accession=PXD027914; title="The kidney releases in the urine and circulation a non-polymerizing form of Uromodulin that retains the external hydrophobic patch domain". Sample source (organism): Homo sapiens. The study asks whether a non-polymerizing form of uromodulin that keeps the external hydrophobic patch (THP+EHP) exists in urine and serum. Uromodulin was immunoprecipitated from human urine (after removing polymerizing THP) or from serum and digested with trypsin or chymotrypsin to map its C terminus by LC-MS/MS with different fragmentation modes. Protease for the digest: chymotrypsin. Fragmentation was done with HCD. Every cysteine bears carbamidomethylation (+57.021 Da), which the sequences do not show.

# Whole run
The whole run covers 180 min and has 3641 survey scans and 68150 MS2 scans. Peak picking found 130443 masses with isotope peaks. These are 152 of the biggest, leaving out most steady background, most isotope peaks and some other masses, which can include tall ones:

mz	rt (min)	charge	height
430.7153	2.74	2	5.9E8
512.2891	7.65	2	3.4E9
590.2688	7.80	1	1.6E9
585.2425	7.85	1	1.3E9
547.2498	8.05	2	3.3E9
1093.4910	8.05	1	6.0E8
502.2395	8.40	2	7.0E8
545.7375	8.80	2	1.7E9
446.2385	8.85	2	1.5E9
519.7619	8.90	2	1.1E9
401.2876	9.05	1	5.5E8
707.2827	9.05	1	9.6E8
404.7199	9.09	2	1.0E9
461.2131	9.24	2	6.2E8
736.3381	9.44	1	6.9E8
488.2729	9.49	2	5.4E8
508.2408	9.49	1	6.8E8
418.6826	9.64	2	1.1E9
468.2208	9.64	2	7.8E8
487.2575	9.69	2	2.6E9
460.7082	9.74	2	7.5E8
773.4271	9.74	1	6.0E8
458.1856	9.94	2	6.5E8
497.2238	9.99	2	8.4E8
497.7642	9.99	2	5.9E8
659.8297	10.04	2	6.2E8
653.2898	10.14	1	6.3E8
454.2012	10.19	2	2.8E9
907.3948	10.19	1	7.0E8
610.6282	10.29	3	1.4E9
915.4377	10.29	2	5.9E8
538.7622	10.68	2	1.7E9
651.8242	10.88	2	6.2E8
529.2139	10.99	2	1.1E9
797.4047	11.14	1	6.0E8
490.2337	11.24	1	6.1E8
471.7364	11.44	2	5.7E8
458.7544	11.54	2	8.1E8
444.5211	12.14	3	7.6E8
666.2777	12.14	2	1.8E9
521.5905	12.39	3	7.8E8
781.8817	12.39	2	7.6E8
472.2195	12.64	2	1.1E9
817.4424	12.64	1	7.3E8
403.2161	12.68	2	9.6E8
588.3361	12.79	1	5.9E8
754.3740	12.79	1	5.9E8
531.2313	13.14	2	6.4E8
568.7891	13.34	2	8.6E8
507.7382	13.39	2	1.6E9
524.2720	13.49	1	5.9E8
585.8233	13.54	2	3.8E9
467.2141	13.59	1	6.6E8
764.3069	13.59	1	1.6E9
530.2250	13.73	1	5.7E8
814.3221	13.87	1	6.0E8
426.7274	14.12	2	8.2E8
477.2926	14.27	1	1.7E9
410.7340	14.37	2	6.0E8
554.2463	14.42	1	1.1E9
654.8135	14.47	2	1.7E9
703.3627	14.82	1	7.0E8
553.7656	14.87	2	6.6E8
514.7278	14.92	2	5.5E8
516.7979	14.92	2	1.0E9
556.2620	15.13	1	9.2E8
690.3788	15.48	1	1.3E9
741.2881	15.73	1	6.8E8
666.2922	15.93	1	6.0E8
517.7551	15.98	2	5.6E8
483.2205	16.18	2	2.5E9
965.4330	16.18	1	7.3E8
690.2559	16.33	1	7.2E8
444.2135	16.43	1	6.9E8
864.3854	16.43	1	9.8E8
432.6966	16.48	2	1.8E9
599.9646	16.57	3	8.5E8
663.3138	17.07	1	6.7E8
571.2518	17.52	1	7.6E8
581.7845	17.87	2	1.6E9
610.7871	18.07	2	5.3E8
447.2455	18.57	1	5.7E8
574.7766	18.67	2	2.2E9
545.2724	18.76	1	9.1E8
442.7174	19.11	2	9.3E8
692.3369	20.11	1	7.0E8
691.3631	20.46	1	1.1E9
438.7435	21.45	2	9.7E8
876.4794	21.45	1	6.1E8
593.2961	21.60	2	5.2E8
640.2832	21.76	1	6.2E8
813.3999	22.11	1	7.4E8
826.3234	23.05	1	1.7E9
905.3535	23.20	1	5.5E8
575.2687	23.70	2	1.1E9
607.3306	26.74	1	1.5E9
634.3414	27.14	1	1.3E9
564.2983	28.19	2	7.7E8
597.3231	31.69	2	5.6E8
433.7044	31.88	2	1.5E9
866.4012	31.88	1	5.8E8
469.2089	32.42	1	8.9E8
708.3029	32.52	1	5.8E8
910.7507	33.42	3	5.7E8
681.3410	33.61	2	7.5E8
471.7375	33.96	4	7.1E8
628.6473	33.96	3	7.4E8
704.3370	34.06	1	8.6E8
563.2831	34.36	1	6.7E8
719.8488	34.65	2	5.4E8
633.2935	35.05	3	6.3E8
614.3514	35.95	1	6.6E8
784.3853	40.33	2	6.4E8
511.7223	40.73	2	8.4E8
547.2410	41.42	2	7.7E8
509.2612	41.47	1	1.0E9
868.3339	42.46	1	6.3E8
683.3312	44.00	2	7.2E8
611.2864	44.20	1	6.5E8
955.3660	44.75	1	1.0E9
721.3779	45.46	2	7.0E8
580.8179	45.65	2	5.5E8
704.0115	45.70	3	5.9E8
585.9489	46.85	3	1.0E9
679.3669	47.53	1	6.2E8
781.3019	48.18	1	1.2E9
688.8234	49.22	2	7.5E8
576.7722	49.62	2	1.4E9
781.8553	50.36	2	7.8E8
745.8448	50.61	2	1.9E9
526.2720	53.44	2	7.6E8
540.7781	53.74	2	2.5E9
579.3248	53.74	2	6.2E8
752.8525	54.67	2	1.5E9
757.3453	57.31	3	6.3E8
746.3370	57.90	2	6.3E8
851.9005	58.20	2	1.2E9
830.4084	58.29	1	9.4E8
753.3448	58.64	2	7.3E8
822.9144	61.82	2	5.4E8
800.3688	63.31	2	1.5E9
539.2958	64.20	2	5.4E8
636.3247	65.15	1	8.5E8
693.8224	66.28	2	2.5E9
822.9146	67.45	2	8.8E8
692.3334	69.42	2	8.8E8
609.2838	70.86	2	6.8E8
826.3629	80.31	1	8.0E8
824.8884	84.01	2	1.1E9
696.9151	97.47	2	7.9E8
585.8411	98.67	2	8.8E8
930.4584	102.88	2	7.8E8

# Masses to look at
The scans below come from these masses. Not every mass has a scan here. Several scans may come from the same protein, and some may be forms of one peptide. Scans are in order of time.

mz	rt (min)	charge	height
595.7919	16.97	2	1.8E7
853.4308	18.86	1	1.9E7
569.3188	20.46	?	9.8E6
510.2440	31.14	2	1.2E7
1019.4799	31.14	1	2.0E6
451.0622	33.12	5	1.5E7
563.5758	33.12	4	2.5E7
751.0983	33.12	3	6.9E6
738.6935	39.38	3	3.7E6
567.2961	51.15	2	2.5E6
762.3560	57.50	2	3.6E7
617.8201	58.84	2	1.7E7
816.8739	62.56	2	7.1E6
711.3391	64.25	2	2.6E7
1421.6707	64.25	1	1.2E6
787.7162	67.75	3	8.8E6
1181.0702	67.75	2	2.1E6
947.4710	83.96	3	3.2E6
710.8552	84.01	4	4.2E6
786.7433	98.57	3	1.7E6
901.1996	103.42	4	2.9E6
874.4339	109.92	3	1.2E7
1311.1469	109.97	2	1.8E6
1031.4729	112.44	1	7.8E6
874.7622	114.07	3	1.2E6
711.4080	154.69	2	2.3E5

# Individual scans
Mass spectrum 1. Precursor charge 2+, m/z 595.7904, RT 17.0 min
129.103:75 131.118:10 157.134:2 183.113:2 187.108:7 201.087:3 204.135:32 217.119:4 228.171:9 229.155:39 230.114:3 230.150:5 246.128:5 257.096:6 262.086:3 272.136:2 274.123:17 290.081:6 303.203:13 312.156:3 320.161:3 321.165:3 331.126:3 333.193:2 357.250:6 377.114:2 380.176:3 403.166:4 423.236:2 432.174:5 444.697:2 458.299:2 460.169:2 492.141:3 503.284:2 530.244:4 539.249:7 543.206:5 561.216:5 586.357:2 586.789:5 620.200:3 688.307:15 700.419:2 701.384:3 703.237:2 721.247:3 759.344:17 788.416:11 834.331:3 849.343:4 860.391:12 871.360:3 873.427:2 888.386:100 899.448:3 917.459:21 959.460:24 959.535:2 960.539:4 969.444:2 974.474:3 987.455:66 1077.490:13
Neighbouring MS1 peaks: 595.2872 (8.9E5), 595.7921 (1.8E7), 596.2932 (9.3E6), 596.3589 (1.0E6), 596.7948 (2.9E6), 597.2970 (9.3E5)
Top hit: ICESDQTKPL, confident
Protein: Cadherin-11 (CDH11, P55287)
Annotation: [(229.16, "y2"), (246.13, "a2"), (274.12, "b2"), (331.13, "int(SDQ)"), (357.25, "y3"), (377.11, "int(CES)"), (403.17, "b3"), (432.17, "int(SDQT)"), (458.30, "y4"), (460.17, "int(ESDQ)"), (492.14, "int(CESD)"), (530.24, "b9++"), (539.25, "y9++"), (586.36, "y5"), (586.79, "p-H2O++"), (701.38, "y6"), (788.42, "y7"), (834.33, "b7"), (899.45, "y8-H2O"), (917.46, "y8"), (1077.49, "y9")]

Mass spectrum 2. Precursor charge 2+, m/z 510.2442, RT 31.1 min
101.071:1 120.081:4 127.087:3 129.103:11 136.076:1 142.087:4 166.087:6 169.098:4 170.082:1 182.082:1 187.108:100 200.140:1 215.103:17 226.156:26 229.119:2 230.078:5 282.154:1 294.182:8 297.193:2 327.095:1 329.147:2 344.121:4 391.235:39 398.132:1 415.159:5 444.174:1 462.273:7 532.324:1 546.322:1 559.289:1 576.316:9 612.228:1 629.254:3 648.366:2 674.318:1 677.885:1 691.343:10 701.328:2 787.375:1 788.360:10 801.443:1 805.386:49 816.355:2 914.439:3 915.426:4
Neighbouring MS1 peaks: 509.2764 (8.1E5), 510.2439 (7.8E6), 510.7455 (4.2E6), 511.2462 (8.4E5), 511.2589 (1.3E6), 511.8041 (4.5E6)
Top hit: DVNDNAPKF, confident
Protein: Cadherin-11 (CDH11, P55287)
Annotation: [(120.08, "immonium F"), (166.09, "y1"), (169.10, "int(AP)"), (187.11, "a2"), (215.10, "b2"), (226.16, "int(PK)"), (230.08, "int(ND)"), (294.18, "y2"), (297.19, "int(APK)"), (329.15, "b3"), (344.12, "int(NDN)"), (391.24, "y3"), (415.16, "int(NDNA)"), (444.17, "b4"), (462.27, "y4"), (559.29, "y5-NH3"), (576.32, "y5"), (612.23, "b6-NH3"), (629.25, "b6"), (674.32, "y6-NH3"), (691.34, "y6"), (787.38, "y7-H2O"), (788.36, "y7-NH3"), (805.39, "y7")]

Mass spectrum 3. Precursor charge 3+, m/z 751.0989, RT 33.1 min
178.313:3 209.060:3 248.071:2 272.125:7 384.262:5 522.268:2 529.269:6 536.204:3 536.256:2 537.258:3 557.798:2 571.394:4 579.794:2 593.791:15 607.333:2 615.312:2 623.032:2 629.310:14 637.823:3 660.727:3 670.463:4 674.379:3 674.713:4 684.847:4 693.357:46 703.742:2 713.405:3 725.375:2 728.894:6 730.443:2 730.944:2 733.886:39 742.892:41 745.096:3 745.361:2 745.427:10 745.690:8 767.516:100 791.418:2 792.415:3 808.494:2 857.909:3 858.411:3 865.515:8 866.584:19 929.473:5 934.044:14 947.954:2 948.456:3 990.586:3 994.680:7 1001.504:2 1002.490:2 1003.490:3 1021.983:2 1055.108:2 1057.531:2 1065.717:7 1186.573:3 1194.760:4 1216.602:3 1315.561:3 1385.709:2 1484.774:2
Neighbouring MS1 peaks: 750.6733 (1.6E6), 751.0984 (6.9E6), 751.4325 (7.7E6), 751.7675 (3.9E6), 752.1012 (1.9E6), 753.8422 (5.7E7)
Top hit: AAEIHNRHQEAKVPVAIRVL, confident
Protein: Cadherin-11 (CDH11, P55287)
Annotation: [(272.13, "b3"), (384.26, "y7++"), (522.27, "b5"), (529.27, "b9++"), (571.39, "y5"), (593.79, "b10++"), (629.31, "b11++"), (660.73, "y17+++"), (670.46, "y6"), (684.85, "b12-NH3++"), (693.36, "b12++"), (703.74, "y18+++"), (730.44, "y13++"), (730.94, "y13++ isotope"), (733.89, "b13-H2O++"), (742.89, "b13++"), (745.10, "p-H2O+++"), (745.43, "p-NH3+++"), (767.52, "y7"), (791.42, "b14++"), (792.42, "b7"), (808.49, "y14++"), (865.52, "y15++"), (866.58, "y8"), (929.47, "b8"), (934.04, "y16++"), (990.59, "y17++"), (994.68, "y9"), (1055.11, "y18++"), (1057.53, "b9"), (1065.72, "y10"), (1186.57, "b10"), (1194.76, "y11"), (1385.71, "b12"), (1484.77, "b13")]

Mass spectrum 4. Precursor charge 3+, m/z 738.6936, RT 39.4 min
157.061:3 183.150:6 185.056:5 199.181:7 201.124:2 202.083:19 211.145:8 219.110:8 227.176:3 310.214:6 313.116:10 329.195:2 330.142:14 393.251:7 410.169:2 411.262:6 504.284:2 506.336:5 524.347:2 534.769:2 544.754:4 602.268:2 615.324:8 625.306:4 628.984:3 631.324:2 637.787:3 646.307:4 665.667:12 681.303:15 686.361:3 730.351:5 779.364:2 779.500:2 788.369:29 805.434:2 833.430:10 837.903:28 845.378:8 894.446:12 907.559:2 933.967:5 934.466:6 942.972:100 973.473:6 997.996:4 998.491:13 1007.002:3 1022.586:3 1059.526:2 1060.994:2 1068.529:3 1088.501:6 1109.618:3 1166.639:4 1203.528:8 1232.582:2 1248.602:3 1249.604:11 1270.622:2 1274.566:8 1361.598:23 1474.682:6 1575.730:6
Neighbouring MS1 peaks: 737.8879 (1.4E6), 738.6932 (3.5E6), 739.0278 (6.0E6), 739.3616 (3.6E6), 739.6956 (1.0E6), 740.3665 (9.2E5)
Top hit: SNQPIVTISADDKDDTANGPR, confident
Protein: Cadherin-11 (CDH11, P55287)
Annotation: [(183.15, "int(PI-CO)"), (185.06, "b2-NH3"), (201.12, "int(VT)"), (202.08, "b2"), (211.15, "int(PI)"), (310.21, "int(PIV)"), (313.12, "b3-NH3"), (329.20, "y3"), (330.14, "b3"), (410.17, "b4-NH3"), (411.26, "int(PIVT)"), (524.35, "int(PIVTI)"), (544.75, "y10++"), (602.27, "y11++"), (615.32, "y6"), (628.98, "y18+++"), (637.79, "y12++"), (681.30, "y13++"), (730.35, "y7"), (779.36, "y15-H2O++"), (788.37, "y15++"), (837.90, "y16++"), (845.38, "y8"), (894.45, "y17++"), (933.97, "y18-H2O++"), (934.47, "y18-NH3++"), (942.97, "y18++"), (973.47, "y9"), (998.00, "y19-H2O++"), (998.49, "y19-NH3++"), (1007.00, "y19++"), (1088.50, "y10"), (1203.53, "y11"), (1274.57, "y12"), (1361.60, "y13"), (1474.68, "y14"), (1575.73, "y15")]

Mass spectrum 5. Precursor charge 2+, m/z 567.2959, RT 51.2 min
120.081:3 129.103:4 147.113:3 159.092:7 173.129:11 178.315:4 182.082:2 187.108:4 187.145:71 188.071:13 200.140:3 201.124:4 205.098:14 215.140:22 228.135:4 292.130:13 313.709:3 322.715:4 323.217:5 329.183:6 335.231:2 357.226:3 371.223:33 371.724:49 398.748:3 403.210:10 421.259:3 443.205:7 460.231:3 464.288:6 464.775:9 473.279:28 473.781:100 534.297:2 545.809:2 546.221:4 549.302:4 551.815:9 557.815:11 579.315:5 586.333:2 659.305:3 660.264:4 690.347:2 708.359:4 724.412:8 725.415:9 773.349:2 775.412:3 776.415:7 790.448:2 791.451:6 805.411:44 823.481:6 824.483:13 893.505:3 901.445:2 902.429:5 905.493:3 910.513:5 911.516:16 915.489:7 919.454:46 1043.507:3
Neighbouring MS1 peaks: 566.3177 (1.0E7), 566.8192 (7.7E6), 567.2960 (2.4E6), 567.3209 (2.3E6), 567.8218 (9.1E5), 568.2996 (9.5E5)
Top hit: TINPEDGFIK, confident
Protein: Cadherin-11 (CDH11, P55287)
Annotation: [(120.08, "immonium F"), (129.10, "y1-H2O"), (147.11, "y1"), (187.15, "a2"), (215.14, "b2"), (329.18, "b3"), (403.21, "y7++"), (460.23, "y8++"), (464.29, "y4"), (546.22, "int(PEDGF)"), (579.32, "y5"), (659.31, "int(PEDGFI)"), (690.35, "y6-H2O"), (708.36, "y6"), (805.41, "y7"), (901.45, "y8-H2O"), (902.43, "y8-NH3"), (919.45, "y8")]

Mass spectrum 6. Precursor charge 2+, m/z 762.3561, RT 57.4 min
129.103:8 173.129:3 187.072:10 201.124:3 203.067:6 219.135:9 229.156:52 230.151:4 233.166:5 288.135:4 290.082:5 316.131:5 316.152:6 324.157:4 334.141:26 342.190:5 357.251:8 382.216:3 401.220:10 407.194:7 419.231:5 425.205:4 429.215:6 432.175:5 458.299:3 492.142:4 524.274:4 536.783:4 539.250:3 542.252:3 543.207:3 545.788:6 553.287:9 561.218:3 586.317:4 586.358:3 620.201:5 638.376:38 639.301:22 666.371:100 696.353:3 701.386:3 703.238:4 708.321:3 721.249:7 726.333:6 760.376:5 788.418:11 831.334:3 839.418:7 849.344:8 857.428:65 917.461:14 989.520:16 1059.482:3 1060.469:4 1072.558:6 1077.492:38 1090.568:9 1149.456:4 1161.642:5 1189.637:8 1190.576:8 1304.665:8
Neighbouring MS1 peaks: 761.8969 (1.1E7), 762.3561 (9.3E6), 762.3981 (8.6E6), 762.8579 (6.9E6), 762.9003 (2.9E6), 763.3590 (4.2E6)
Against scan 1, this peptide measures about 333.13 Da heavier. The peaks in common include that scan's y3, y4, y5, y6, y7, y8, y9 and y9++.
Top hit: EGFICESDQTKPL, confident
Protein: Cadherin-11 (CDH11, P55287)
Annotation: [(187.07, "b2"), (229.16, "y2"), (316.13, "b3-H2O"), (334.14, "b3"), (342.19, "y6-H2O++"), (357.25, "y3"), (429.22, "b4-H2O"), (432.18, "int(SDQT)"), (458.30, "y4"), (492.14, "int(CESD)"), (539.25, "y9++"), (586.36, "y5"), (701.39, "y6"), (788.42, "y7"), (917.46, "y8"), (1059.48, "y9-H2O"), (1060.47, "y9-NH3"), (1077.49, "y9"), (1149.46, "b10-H2O"), (1190.58, "y10")]
Probably mixed in: ARNPNLPPETVDSL [z=2] - y2 219.14, b5 553.29, b6 666.37, y7 760.38, y8 857.43, b9 989.52, b10 1090.57, b11 1189.64, b12 1304.67

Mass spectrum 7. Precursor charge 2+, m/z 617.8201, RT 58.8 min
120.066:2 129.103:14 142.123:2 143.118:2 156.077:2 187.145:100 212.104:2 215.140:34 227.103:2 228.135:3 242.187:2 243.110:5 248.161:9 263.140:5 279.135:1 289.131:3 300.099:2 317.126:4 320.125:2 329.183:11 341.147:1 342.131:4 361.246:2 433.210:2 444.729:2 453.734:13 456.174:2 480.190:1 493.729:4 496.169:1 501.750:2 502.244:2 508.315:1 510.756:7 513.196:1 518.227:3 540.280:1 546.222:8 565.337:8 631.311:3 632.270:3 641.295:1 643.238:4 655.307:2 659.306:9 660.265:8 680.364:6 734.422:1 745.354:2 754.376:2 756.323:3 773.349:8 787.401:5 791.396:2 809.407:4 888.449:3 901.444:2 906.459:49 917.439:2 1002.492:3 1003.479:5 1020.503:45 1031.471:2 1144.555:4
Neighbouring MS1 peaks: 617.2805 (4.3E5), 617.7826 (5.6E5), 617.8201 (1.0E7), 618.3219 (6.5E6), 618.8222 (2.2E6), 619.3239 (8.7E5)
Relative to scan 5, the neutral mass is about 101.05 Da heavier. Shared peaks include that scan's b2 and b3. Shifted by that mass: scan 5's y1 to 248.16 (y2 here), y4 to 565.34 (y5 here), y5 to 680.36 (y6 here), y6 to 809.41 (y7 here), y7 to 906.46 (y8 here).
Top hit: TINPEDGFIKT, confident
Protein: Cadherin-11 (CDH11, P55287)
Annotation: [(120.07, "y1"), (187.15, "a2"), (212.10, "int(NP)"), (215.14, "b2"), (227.10, "int(PE)"), (228.14, "int(IN)"), (242.19, "int(IK)"), (248.16, "y2"), (320.13, "int(DGF)"), (329.18, "b3"), (341.15, "int(NPE)"), (342.13, "int(PED)"), (361.25, "y3"), (433.21, "int(DGFI)"), (444.73, "y8-H2O++"), (453.73, "y8++"), (456.17, "int(NPED)"), (501.75, "y9-H2O++"), (502.24, "y9-NH3++"), (508.32, "y4"), (510.76, "y9++"), (546.22, "int(PEDGF)"), (565.34, "y5"), (659.31, "int(PEDGFI)"), (680.36, "y6"), (791.40, "y7-H2O"), (809.41, "y7"), (888.45, "y8-H2O"), (906.46, "y8"), (1002.49, "y9-H2O"), (1003.48, "y9-NH3"), (1020.50, "y9")]

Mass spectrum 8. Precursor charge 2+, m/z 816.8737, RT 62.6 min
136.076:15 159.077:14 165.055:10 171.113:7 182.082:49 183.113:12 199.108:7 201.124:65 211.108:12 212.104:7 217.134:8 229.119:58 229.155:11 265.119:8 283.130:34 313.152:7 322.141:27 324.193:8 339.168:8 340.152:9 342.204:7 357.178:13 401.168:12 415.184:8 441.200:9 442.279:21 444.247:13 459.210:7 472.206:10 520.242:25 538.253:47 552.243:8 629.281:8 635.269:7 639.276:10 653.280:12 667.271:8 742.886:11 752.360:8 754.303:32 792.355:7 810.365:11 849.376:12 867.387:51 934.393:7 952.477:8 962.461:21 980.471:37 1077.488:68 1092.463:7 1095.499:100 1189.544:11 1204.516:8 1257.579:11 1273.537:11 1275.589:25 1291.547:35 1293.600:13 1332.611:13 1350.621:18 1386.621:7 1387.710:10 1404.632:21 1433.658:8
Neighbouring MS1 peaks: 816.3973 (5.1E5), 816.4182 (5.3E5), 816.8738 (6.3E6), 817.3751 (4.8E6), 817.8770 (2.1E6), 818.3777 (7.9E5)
Top hit: EVISDEHGIDPTGTY, confident
Protein: Tubulin beta-4B chain (TUBB4B, P68371) (or a close relative)
Annotation: [(136.08, "immonium Y"), (159.08, "int(TG)"), (171.11, "int(GI)"), (182.08, "y1"), (199.11, "int(PT)"), (201.12, "a2"), (211.11, "b2-H2O"), (229.12, "b2"), (265.12, "y2-H2O"), (283.13, "y2"), (322.14, "y3-H2O"), (324.19, "b3-H2O"), (340.15, "y3"), (342.20, "b3"), (357.18, "int(PTGT)"), (441.20, "y4"), (520.24, "y5-H2O"), (538.25, "y5"), (635.27, "y6-H2O"), (653.28, "y6"), (752.36, "y14++"), (792.36, "b7-H2O"), (810.37, "b7"), (849.38, "b8-H2O"), (867.39, "b8"), (952.48, "a9"), (962.46, "b9-H2O"), (980.47, "b9"), (1077.49, "b10-H2O"), (1095.50, "b10"), (1204.52, "y11"), (1273.54, "y12-H2O"), (1275.59, "b12-H2O"), (1291.55, "y12"), (1293.60, "b12"), (1332.61, "b13-H2O"), (1350.62, "b13"), (1386.62, "y13-H2O"), (1404.63, "y13"), (1433.66, "b14-H2O")]

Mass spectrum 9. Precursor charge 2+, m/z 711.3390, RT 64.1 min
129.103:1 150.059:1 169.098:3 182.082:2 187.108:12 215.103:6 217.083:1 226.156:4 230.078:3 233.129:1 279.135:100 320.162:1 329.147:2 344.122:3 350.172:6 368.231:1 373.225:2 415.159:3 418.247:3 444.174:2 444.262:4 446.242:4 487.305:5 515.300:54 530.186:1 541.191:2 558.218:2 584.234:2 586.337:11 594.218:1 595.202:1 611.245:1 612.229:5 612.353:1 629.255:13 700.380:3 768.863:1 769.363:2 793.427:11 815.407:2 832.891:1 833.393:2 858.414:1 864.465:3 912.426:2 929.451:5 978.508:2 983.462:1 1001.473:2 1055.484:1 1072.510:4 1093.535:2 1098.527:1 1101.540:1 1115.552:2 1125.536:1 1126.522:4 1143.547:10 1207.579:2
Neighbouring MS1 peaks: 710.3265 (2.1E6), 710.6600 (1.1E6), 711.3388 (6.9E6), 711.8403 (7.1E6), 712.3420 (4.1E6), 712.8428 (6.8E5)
Against scan 2, the neutral mass is about 402.19 Da heavier. Shared peaks include scan 2's b2, b3, b4 and b6. Moved by the same mass: that scan's y3 to 793.43 (y7 here), y4 to 864.47 (y8 here), y5 to 978.51 (y9 here), y6 to 1093.54 (y10 here), y7 to 1207.58 (y11 here).
Top hit: DVNDNAPKFAAPY, confident
Protein: Cadherin-11 (CDH11, P55287)
Annotation: [(169.10, "int(AP)"), (182.08, "y1"), (187.11, "a2"), (215.10, "b2"), (226.16, "int(PK)"), (230.08, "int(ND)"), (279.14, "y2"), (329.15, "b3"), (344.12, "int(NDN)"), (350.17, "y3"), (373.23, "int(PKF)"), (415.16, "int(NDNA)"), (418.25, "int(KFAA)"), (444.17, "b4"), (444.26, "int(APKF)"), (515.30, "int(PKFAA)"), (541.19, "b5-NH3"), (558.22, "b5"), (611.25, "b6-H2O"), (612.23, "b6-NH3"), (612.35, "int(PKFAAP)"), (629.26, "b6"), (793.43, "y7"), (864.47, "y8"), (978.51, "y9"), (983.46, "b9-H2O"), (1001.47, "b9"), (1055.48, "b10-NH3"), (1072.51, "b10"), (1093.54, "y10"), (1115.55, "a11"), (1125.54, "b11-H2O"), (1126.52, "b11-NH3"), (1143.55, "b11"), (1207.58, "y11")]

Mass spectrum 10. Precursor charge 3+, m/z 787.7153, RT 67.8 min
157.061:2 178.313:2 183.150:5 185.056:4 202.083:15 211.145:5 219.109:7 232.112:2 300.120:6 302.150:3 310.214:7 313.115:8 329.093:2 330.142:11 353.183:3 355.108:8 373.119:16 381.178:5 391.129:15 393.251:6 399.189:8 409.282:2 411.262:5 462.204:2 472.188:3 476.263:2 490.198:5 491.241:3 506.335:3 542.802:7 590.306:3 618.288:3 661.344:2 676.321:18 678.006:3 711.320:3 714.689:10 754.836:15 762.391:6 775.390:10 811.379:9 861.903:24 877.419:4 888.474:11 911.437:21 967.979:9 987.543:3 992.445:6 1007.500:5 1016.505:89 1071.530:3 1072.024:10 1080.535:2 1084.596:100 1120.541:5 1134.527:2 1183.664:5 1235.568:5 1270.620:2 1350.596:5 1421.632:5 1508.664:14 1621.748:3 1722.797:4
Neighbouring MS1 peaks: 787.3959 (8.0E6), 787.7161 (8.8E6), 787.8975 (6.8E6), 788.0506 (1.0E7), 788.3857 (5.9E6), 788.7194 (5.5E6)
Against scan 4, this peptide measures about 147.07 Da heavier. Shared peaks include that scan's b2 and b3. Shifted by that mass: that scan's y3 to 476.26 (y4 here), y6 to 762.39 (y7 here), y7 to 877.42 (y8 here), y8 to 992.45 (y9 here), y9 to 1120.54 (y10 here).
Top hit: SNQPIVTISADDKDDTANGPRF, confident
Protein: Cadherin-11 (CDH11, P55287)
Annotation: [(183.15, "int(PI-CO)"), (185.06, "b2-NH3"), (202.08, "b2"), (211.15, "int(PI)"), (302.15, "a3"), (310.21, "int(PIV)"), (313.12, "b3-NH3"), (330.14, "b3"), (411.26, "int(PIVT)"), (476.26, "y4"), (590.31, "y5"), (618.29, "y11++"), (661.34, "y6"), (678.01, "y19+++"), (711.32, "y13++"), (754.84, "y14++"), (762.39, "y7"), (811.38, "y15++"), (861.90, "y16++"), (877.42, "y8"), (911.44, "y17++"), (967.98, "y18++"), (992.45, "y9"), (1007.50, "y19-H2O++"), (1016.51, "y19++"), (1071.53, "y20-H2O++"), (1072.02, "y20-NH3++"), (1080.54, "y20++"), (1120.54, "y10"), (1235.57, "y11"), (1350.60, "y12"), (1421.63, "y13"), (1508.66, "y14"), (1621.75, "y15"), (1722.80, "y16")]

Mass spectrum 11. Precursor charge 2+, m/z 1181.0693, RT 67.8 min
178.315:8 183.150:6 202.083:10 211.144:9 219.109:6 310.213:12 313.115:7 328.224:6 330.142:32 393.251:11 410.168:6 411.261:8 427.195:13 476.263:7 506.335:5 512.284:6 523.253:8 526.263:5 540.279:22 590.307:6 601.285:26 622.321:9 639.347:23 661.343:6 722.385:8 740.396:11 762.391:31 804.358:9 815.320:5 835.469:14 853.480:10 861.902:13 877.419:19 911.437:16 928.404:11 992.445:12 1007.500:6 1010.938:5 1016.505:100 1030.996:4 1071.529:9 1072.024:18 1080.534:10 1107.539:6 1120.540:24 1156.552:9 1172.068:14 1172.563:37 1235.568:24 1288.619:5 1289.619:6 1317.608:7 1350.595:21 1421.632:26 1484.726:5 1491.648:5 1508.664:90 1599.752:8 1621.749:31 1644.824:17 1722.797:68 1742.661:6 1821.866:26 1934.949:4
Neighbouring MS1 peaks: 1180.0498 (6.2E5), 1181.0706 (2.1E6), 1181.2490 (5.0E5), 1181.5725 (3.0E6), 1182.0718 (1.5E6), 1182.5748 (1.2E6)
Same neutral mass as scan 10, at another charge and at about the same time. Shared peaks include that scan's y13, y14, y15, y16, y16++, y17++, y19++ and y20++.
Top hit: SNQPIVTISADDKDDTANGPRF, confident
Protein: Cadherin-11 (CDH11, P55287)
Annotation: [(183.15, "int(PI-CO)"), (202.08, "b2"), (211.14, "int(PI)"), (310.21, "int(PIV)"), (313.12, "b3-NH3"), (330.14, "b3"), (410.17, "b4-NH3"), (411.26, "int(PIVT)"), (427.20, "b4"), (476.26, "y4"), (512.28, "a5"), (523.25, "b5-NH3"), (540.28, "b5"), (590.31, "y5"), (622.32, "b6-NH3"), (639.35, "b6"), (661.34, "y6"), (722.39, "b7-H2O"), (740.40, "b7"), (762.39, "y7"), (835.47, "b8-H2O"), (853.48, "b8"), (861.90, "y16++"), (877.42, "y8"), (911.44, "y17++"), (992.45, "y9"), (1007.50, "y19-H2O++"), (1016.51, "y19++"), (1071.53, "y20-H2O++"), (1072.02, "y20-NH3++"), (1080.53, "y20++"), (1120.54, "y10"), (1172.07, "p-H2O++"), (1172.56, "p-NH3++"), (1235.57, "y11"), (1350.60, "y12"), (1421.63, "y13"), (1484.73, "b14"), (1491.65, "y14-NH3"), (1508.66, "y14"), (1599.75, "b15"), (1621.75, "y15"), (1722.80, "y16"), (1821.87, "y17"), (1934.95, "y18")]

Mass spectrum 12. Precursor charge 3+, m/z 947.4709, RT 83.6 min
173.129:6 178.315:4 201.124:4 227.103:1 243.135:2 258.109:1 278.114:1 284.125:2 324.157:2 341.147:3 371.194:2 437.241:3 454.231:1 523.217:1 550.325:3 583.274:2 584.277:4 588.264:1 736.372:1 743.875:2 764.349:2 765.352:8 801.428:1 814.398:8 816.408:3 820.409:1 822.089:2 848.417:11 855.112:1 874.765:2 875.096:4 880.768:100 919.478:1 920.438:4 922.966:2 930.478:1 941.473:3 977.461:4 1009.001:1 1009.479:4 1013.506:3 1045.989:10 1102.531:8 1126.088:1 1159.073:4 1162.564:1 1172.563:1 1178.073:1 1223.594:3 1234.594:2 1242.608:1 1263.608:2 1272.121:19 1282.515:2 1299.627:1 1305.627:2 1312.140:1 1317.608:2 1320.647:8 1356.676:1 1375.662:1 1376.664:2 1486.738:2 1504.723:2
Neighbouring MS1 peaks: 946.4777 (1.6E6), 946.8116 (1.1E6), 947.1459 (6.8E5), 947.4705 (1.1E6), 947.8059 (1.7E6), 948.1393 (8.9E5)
Top hit: SLPPEIIHNPN[Deamidated]FTVRDNRDNTAGVY, probable
Protein: Cadherin-11 (CDH11, P55287)
Annotation: [(173.13, "a2"), (201.12, "b2"), (324.16, "int(PPE)"), (437.24, "int(LPPE)"), (550.33, "int(PPEII)"), (814.40, "y14++"), (848.42, "y22+++"), (880.77, "y23+++"), (920.44, "y16++"), (941.47, "p-H2O+++"), (977.46, "y17++"), (1009.48, "y9"), (1045.99, "y18++"), (1102.53, "y19++"), (1159.07, "y20++"), (1223.59, "y21++"), (1263.61, "y22-NH3++"), (1272.12, "y22++"), (1312.14, "y23-NH3++"), (1320.65, "y23++")]

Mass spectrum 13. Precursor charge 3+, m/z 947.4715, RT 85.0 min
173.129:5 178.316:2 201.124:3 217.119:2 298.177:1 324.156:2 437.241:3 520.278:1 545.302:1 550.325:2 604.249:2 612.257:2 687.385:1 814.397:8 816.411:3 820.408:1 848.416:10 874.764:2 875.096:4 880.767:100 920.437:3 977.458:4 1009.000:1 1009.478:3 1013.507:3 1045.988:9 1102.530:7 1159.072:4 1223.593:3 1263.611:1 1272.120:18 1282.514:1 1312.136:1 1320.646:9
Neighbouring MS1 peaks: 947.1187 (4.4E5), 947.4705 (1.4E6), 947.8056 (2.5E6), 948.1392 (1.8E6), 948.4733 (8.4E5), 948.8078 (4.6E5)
The same precursor as scan 12. Shared peaks include scan 12's y18++, y19++, y20++, y21++, y22++, y22+++, y23++ and y23+++.
Top hit: SLPPEIIHNPN[Deamidated]FTVRDNRDNTAGVY, probable
Protein: Cadherin-11 (CDH11, P55287)
Annotation: [(173.13, "a2"), (201.12, "b2"), (298.18, "b3"), (324.16, "int(PPE)"), (437.24, "int(LPPE)"), (550.33, "int(PPEII)"), (687.39, "int(PPEIIH)"), (814.40, "y14++"), (848.42, "y22+++"), (880.77, "y23+++"), (920.44, "y16++"), (977.46, "y17++"), (1009.48, "y9"), (1045.99, "y18++"), (1102.53, "y19++"), (1159.07, "y20++"), (1223.59, "y21++"), (1263.61, "y22-NH3++"), (1272.12, "y22++"), (1312.14, "y23-NH3++"), (1320.65, "y23++")]

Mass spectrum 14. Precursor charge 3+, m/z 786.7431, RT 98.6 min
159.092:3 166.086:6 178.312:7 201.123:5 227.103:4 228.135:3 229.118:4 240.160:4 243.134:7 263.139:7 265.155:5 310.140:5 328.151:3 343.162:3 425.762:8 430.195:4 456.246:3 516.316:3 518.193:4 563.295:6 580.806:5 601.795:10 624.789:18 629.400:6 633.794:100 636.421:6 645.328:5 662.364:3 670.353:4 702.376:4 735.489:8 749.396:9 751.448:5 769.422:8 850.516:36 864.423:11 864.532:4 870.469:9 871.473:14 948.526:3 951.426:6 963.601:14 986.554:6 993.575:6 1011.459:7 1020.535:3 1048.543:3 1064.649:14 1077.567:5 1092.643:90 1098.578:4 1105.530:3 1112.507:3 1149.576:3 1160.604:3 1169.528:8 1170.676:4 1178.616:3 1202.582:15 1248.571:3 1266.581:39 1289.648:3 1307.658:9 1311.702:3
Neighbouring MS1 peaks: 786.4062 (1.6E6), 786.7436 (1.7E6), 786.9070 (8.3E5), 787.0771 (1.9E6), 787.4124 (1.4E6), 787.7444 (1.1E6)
Top hit: VPRAVLVDLEPGTM[Oxidation]DSVRSGPF, confident
Protein: Tubulin beta-4B chain (TUBB4B, P68371) (or a close relative)
Annotation: [(166.09, "y1"), (201.12, "int(DL-CO)"), (227.10, "int(EP)"), (229.12, "int(DL)"), (243.13, "int(LE)"), (263.14, "y2"), (425.76, "b8++"), (518.19, "int(PGTM[Oxidation]D)"), (563.30, "y5"), (601.80, "y12-CH4SO++"), (624.79, "y12-H2O++"), (633.79, "y12++"), (636.42, "b6"), (662.36, "y6"), (735.49, "b7"), (749.40, "y7"), (850.52, "b8"), (864.42, "y8"), (963.60, "b9"), (1011.46, "y9"), (1048.54, "b20++"), (1064.65, "a10"), (1092.64, "b10"), (1105.53, "y11-CH4SO"), (1112.51, "y10"), (1169.53, "y11"), (1202.58, "y12-CH4SO"), (1248.57, "y12-H2O"), (1266.58, "y12")]

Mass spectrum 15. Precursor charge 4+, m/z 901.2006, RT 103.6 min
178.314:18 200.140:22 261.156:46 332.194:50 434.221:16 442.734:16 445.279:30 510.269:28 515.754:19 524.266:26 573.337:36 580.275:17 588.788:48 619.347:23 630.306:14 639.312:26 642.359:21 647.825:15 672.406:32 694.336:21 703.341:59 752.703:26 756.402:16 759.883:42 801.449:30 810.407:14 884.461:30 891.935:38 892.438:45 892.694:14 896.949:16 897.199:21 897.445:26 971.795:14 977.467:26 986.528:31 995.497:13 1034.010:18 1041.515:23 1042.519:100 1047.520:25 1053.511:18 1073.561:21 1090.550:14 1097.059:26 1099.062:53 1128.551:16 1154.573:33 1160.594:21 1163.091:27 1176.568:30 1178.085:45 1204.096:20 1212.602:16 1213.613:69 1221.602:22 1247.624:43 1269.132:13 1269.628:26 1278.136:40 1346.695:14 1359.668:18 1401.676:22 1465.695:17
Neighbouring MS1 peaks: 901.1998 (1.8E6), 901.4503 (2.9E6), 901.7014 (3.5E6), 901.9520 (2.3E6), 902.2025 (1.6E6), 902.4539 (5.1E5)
Top hit: unknown

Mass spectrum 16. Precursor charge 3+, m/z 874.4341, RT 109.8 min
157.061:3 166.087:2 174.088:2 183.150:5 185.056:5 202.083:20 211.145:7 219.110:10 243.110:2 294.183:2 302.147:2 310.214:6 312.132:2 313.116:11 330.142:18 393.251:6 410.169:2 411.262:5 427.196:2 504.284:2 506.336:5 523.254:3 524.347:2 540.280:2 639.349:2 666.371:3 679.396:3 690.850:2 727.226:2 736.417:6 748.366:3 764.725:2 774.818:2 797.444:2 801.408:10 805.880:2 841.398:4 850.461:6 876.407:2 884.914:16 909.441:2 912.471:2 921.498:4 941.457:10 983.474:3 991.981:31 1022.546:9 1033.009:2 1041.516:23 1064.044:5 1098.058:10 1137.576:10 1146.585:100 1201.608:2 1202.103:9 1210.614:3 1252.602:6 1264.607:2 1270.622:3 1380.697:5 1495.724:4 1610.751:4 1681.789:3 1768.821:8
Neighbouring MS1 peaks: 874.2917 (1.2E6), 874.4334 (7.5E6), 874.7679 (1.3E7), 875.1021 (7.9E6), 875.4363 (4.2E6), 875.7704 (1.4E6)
Against scan 10, this peptide measures about 260.16 Da heavier. The peaks in common include that scan's b2 and b3. Shifted by that mass: that scan's y4 to 736.42 (y6 here), y5 to 850.46 (y7 here), y6 to 921.50 (y8 here), y7 to 1022.55 (y9 here), y8 to 1137.58 (y10 here).
Top hit: SNQPIVTISADDKDDTANGPRFIF, confident
Protein: Cadherin-11 (CDH11, P55287)
Annotation: [(166.09, "y1"), (174.09, "a2"), (183.15, "int(PI-CO)"), (185.06, "b2-NH3"), (202.08, "b2"), (211.15, "int(PI)"), (243.11, "int(NQ)"), (302.15, "a3"), (310.21, "int(PIV)"), (312.13, "b3-H2O"), (313.12, "b3-NH3"), (330.14, "b3"), (410.17, "b4-NH3"), (411.26, "int(PIVT)"), (427.20, "b4"), (523.25, "b5-NH3"), (524.35, "int(PIVTI)"), (540.28, "b5"), (639.35, "b6"), (679.40, "y5"), (690.85, "y12++"), (736.42, "y6"), (748.37, "y13++"), (764.73, "y21+++"), (805.88, "y14++"), (841.40, "y15++"), (850.46, "y7"), (876.41, "y16-NH3++"), (884.91, "y16++"), (921.50, "y8"), (941.46, "y17++"), (983.47, "y18-NH3++"), (991.98, "y18++"), (1022.55, "y9"), (1033.01, "y19-NH3++"), (1041.52, "y19++"), (1098.06, "y20++"), (1137.58, "y10"), (1146.59, "y21++"), (1201.61, "y22-H2O++"), (1202.10, "y22-NH3++"), (1210.61, "y22++"), (1252.60, "y11"), (1380.70, "y12"), (1495.72, "y13"), (1610.75, "y14"), (1681.79, "y15"), (1768.82, "y16")]

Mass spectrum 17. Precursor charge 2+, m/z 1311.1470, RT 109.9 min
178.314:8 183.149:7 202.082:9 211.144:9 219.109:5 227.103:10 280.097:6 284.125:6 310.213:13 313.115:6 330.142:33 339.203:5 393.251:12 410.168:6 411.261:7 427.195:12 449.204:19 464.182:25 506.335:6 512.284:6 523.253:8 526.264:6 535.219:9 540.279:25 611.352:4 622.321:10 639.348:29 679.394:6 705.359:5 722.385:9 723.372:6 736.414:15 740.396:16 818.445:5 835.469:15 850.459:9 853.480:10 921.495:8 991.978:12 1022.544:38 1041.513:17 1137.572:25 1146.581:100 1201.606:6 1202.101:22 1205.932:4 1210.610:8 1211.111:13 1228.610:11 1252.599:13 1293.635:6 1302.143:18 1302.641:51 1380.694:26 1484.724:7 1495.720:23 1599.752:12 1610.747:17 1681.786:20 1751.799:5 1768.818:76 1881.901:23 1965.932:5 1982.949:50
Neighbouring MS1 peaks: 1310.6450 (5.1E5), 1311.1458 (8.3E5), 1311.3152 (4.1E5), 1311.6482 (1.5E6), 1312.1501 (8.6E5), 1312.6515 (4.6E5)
Same neutral mass as scan 16, at another charge and at about the same time. The peaks in common include scan 16's y13, y14, y15, y16, y18++, y19++, y21++ and y22++.
Top hit: SNQPIVTISADDKDDTANGPRFIF, confident
Protein: Cadherin-11 (CDH11, P55287)
Annotation: [(183.15, "int(PI-CO)"), (202.08, "b2"), (211.14, "int(PI)"), (310.21, "int(PIV)"), (313.12, "b3-NH3"), (330.14, "b3"), (339.20, "int(QPI)"), (410.17, "b4-NH3"), (411.26, "int(PIVT)"), (427.20, "b4"), (512.28, "a5"), (523.25, "b5-NH3"), (540.28, "b5"), (611.35, "a6"), (622.32, "b6-NH3"), (639.35, "b6"), (679.39, "y5"), (722.39, "b7-H2O"), (723.37, "b7-NH3"), (736.41, "y6"), (740.40, "b7"), (835.47, "b8-H2O"), (850.46, "y7"), (853.48, "b8"), (921.50, "y8"), (991.98, "y18++"), (1022.54, "y9"), (1041.51, "y19++"), (1137.57, "y10"), (1146.58, "y21++"), (1201.61, "y22-H2O++"), (1202.10, "y22-NH3++"), (1210.61, "y22++"), (1211.11, "y22++ isotope"), (1228.61, "b23++"), (1252.60, "y11"), (1302.14, "p-H2O++"), (1302.64, "p-NH3++"), (1380.69, "y12"), (1484.72, "b14"), (1495.72, "y13"), (1599.75, "b15"), (1610.75, "y14"), (1681.79, "y15"), (1751.80, "y16-NH3"), (1768.82, "y16"), (1881.90, "y17"), (1965.93, "y18-NH3"), (1982.95, "y18")]

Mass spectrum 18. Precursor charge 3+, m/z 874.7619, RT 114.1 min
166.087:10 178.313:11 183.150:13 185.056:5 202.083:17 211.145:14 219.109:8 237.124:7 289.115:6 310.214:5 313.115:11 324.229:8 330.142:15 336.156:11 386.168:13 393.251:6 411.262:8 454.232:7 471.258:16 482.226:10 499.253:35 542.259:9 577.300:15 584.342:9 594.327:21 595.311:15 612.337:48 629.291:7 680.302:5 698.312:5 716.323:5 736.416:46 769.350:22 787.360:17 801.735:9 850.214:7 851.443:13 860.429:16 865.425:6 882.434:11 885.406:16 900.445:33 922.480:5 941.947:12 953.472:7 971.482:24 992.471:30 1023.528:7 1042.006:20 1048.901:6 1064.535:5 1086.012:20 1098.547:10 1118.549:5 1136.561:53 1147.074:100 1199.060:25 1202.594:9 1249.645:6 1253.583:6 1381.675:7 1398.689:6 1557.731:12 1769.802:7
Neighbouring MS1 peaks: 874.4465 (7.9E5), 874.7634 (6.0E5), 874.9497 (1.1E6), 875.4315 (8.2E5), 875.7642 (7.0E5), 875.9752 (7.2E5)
Relative to scan 16, this peptide measures about 0.98 Da heavier. Shared peaks include that scan's b2, b3, y1 and y6. Shifted by that mass: that scan's y7 to 851.44, y8 to 922.48, y9 to 1023.53, y11 to 1253.58, y12 to 1381.68.
Top hit: SNQPIVTISADDKDDTAN[Deamidated]GPRFIF, confident
Protein: Cadherin-11 (CDH11, P55287)
Annotation: [(166.09, "y1"), (185.06, "b2-NH3"), (202.08, "b2"), (310.21, "int(PIV)"), (313.12, "b3-NH3"), (330.14, "b3"), (411.26, "int(PIVT)"), (736.42, "y6"), (851.44, "y7"), (885.41, "y16++"), (922.48, "y8"), (941.95, "y17++"), (992.47, "y18++"), (1023.53, "y9"), (1042.01, "y19++"), (1098.55, "y20++"), (1147.07, "y21++"), (1202.59, "y22-NH3++"), (1253.58, "y11"), (1381.68, "y12"), (1769.80, "y16")]

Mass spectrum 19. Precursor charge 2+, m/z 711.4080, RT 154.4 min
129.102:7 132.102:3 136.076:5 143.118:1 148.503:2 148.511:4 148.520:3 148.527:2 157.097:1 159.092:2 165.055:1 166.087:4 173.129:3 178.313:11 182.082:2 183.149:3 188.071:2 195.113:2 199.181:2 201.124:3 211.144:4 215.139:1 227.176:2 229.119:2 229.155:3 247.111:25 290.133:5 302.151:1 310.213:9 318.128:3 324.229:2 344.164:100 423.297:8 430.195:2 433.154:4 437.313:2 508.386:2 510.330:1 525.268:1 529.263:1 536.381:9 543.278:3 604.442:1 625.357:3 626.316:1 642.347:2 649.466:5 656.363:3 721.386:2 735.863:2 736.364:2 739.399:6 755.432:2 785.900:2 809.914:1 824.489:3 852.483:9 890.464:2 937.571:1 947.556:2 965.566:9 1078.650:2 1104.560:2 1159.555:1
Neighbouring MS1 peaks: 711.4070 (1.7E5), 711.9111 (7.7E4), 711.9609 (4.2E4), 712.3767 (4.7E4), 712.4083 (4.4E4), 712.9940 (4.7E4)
Top hit: LLPIVISDGGIPPM, confident
Protein: Cadherin-11 (CDH11, P55287)
Annotation: [(173.13, "int(IS-CO)"), (183.15, "int(LP-CO)"), (195.11, "int(PP)"), (199.18, "a2"), (201.12, "int(IS)"), (211.14, "int(LP)"), (227.18, "b2"), (247.11, "y2"), (310.21, "int(PIV)"), (324.23, "b3"), (344.16, "y3"), (423.30, "int(LPIV)"), (437.31, "b4"), (508.39, "a5"), (510.33, "int(PIVIS)"), (536.38, "b5"), (625.36, "int(PIVISD)"), (649.47, "b6"), (937.57, "a10"), (947.56, "b10-H2O"), (965.57, "b10"), (1078.65, "b11")]

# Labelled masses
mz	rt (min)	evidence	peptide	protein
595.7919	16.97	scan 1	ICESDQTKPL	CDH11
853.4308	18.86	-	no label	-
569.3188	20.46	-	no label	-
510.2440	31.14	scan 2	DVNDNAPKF	CDH11
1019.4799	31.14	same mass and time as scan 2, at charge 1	DVNDNAPKF	CDH11
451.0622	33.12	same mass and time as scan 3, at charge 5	AAEIHNRHQEAKVPVAIRVL	CDH11
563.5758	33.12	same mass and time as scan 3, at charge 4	AAEIHNRHQEAKVPVAIRVL	CDH11
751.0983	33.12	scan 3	AAEIHNRHQEAKVPVAIRVL	CDH11
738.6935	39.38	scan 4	SNQPIVTISADDKDDTANGPR	CDH11
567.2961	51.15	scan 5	TINPEDGFIK	CDH11
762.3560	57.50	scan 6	EGFICESDQTKPL	CDH11
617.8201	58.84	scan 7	TINPEDGFIKT	CDH11
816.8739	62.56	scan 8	EVISDEHGIDPTGTY	TUBB4B (or a close relative)
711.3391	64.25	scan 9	DVNDNAPKFAAPY	CDH11
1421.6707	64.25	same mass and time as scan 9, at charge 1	DVNDNAPKFAAPY	CDH11
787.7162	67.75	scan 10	SNQPIVTISADDKDDTANGPRF	CDH11
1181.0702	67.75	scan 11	SNQPIVTISADDKDDTANGPRF	CDH11
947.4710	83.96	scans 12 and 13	SLPPEIIHNPN[Deamidated]FTVRDNRDNTAGVY	CDH11
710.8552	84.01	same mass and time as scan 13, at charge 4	SLPPEIIHNPN[Deamidated]FTVRDNRDNTAGVY	CDH11
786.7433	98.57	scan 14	VPRAVLVDLEPGTM[Oxidation]DSVRSGPF	TUBB4B (or a close relative)
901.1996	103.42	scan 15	no label	-
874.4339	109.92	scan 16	SNQPIVTISADDKDDTANGPRFIF	CDH11
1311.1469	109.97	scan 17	SNQPIVTISADDKDDTANGPRFIF	CDH11
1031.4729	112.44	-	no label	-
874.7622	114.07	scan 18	SNQPIVTISADDKDDTAN[Deamidated]GPRFIF	CDH11
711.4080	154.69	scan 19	LLPIVISDGGIPPM	CDH11

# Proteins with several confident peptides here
- Scans 1, 2, 3, 4, 5, 6, 7, 9, 10, 11, 12, 13, 16, 17, 18 and 19: 12 peptides of Cadherin-11 (CDH11, P55287). These scans cover residues 432-442, 460-554 and 569-582 of its 796 residues.
- Scans 8 and 14: 2 peptides of Tubulin beta-4B chain (TUBB4B, P68371). These scans cover residues 22-36 and 60-81 of its 445 residues. Each could also come from a close relative.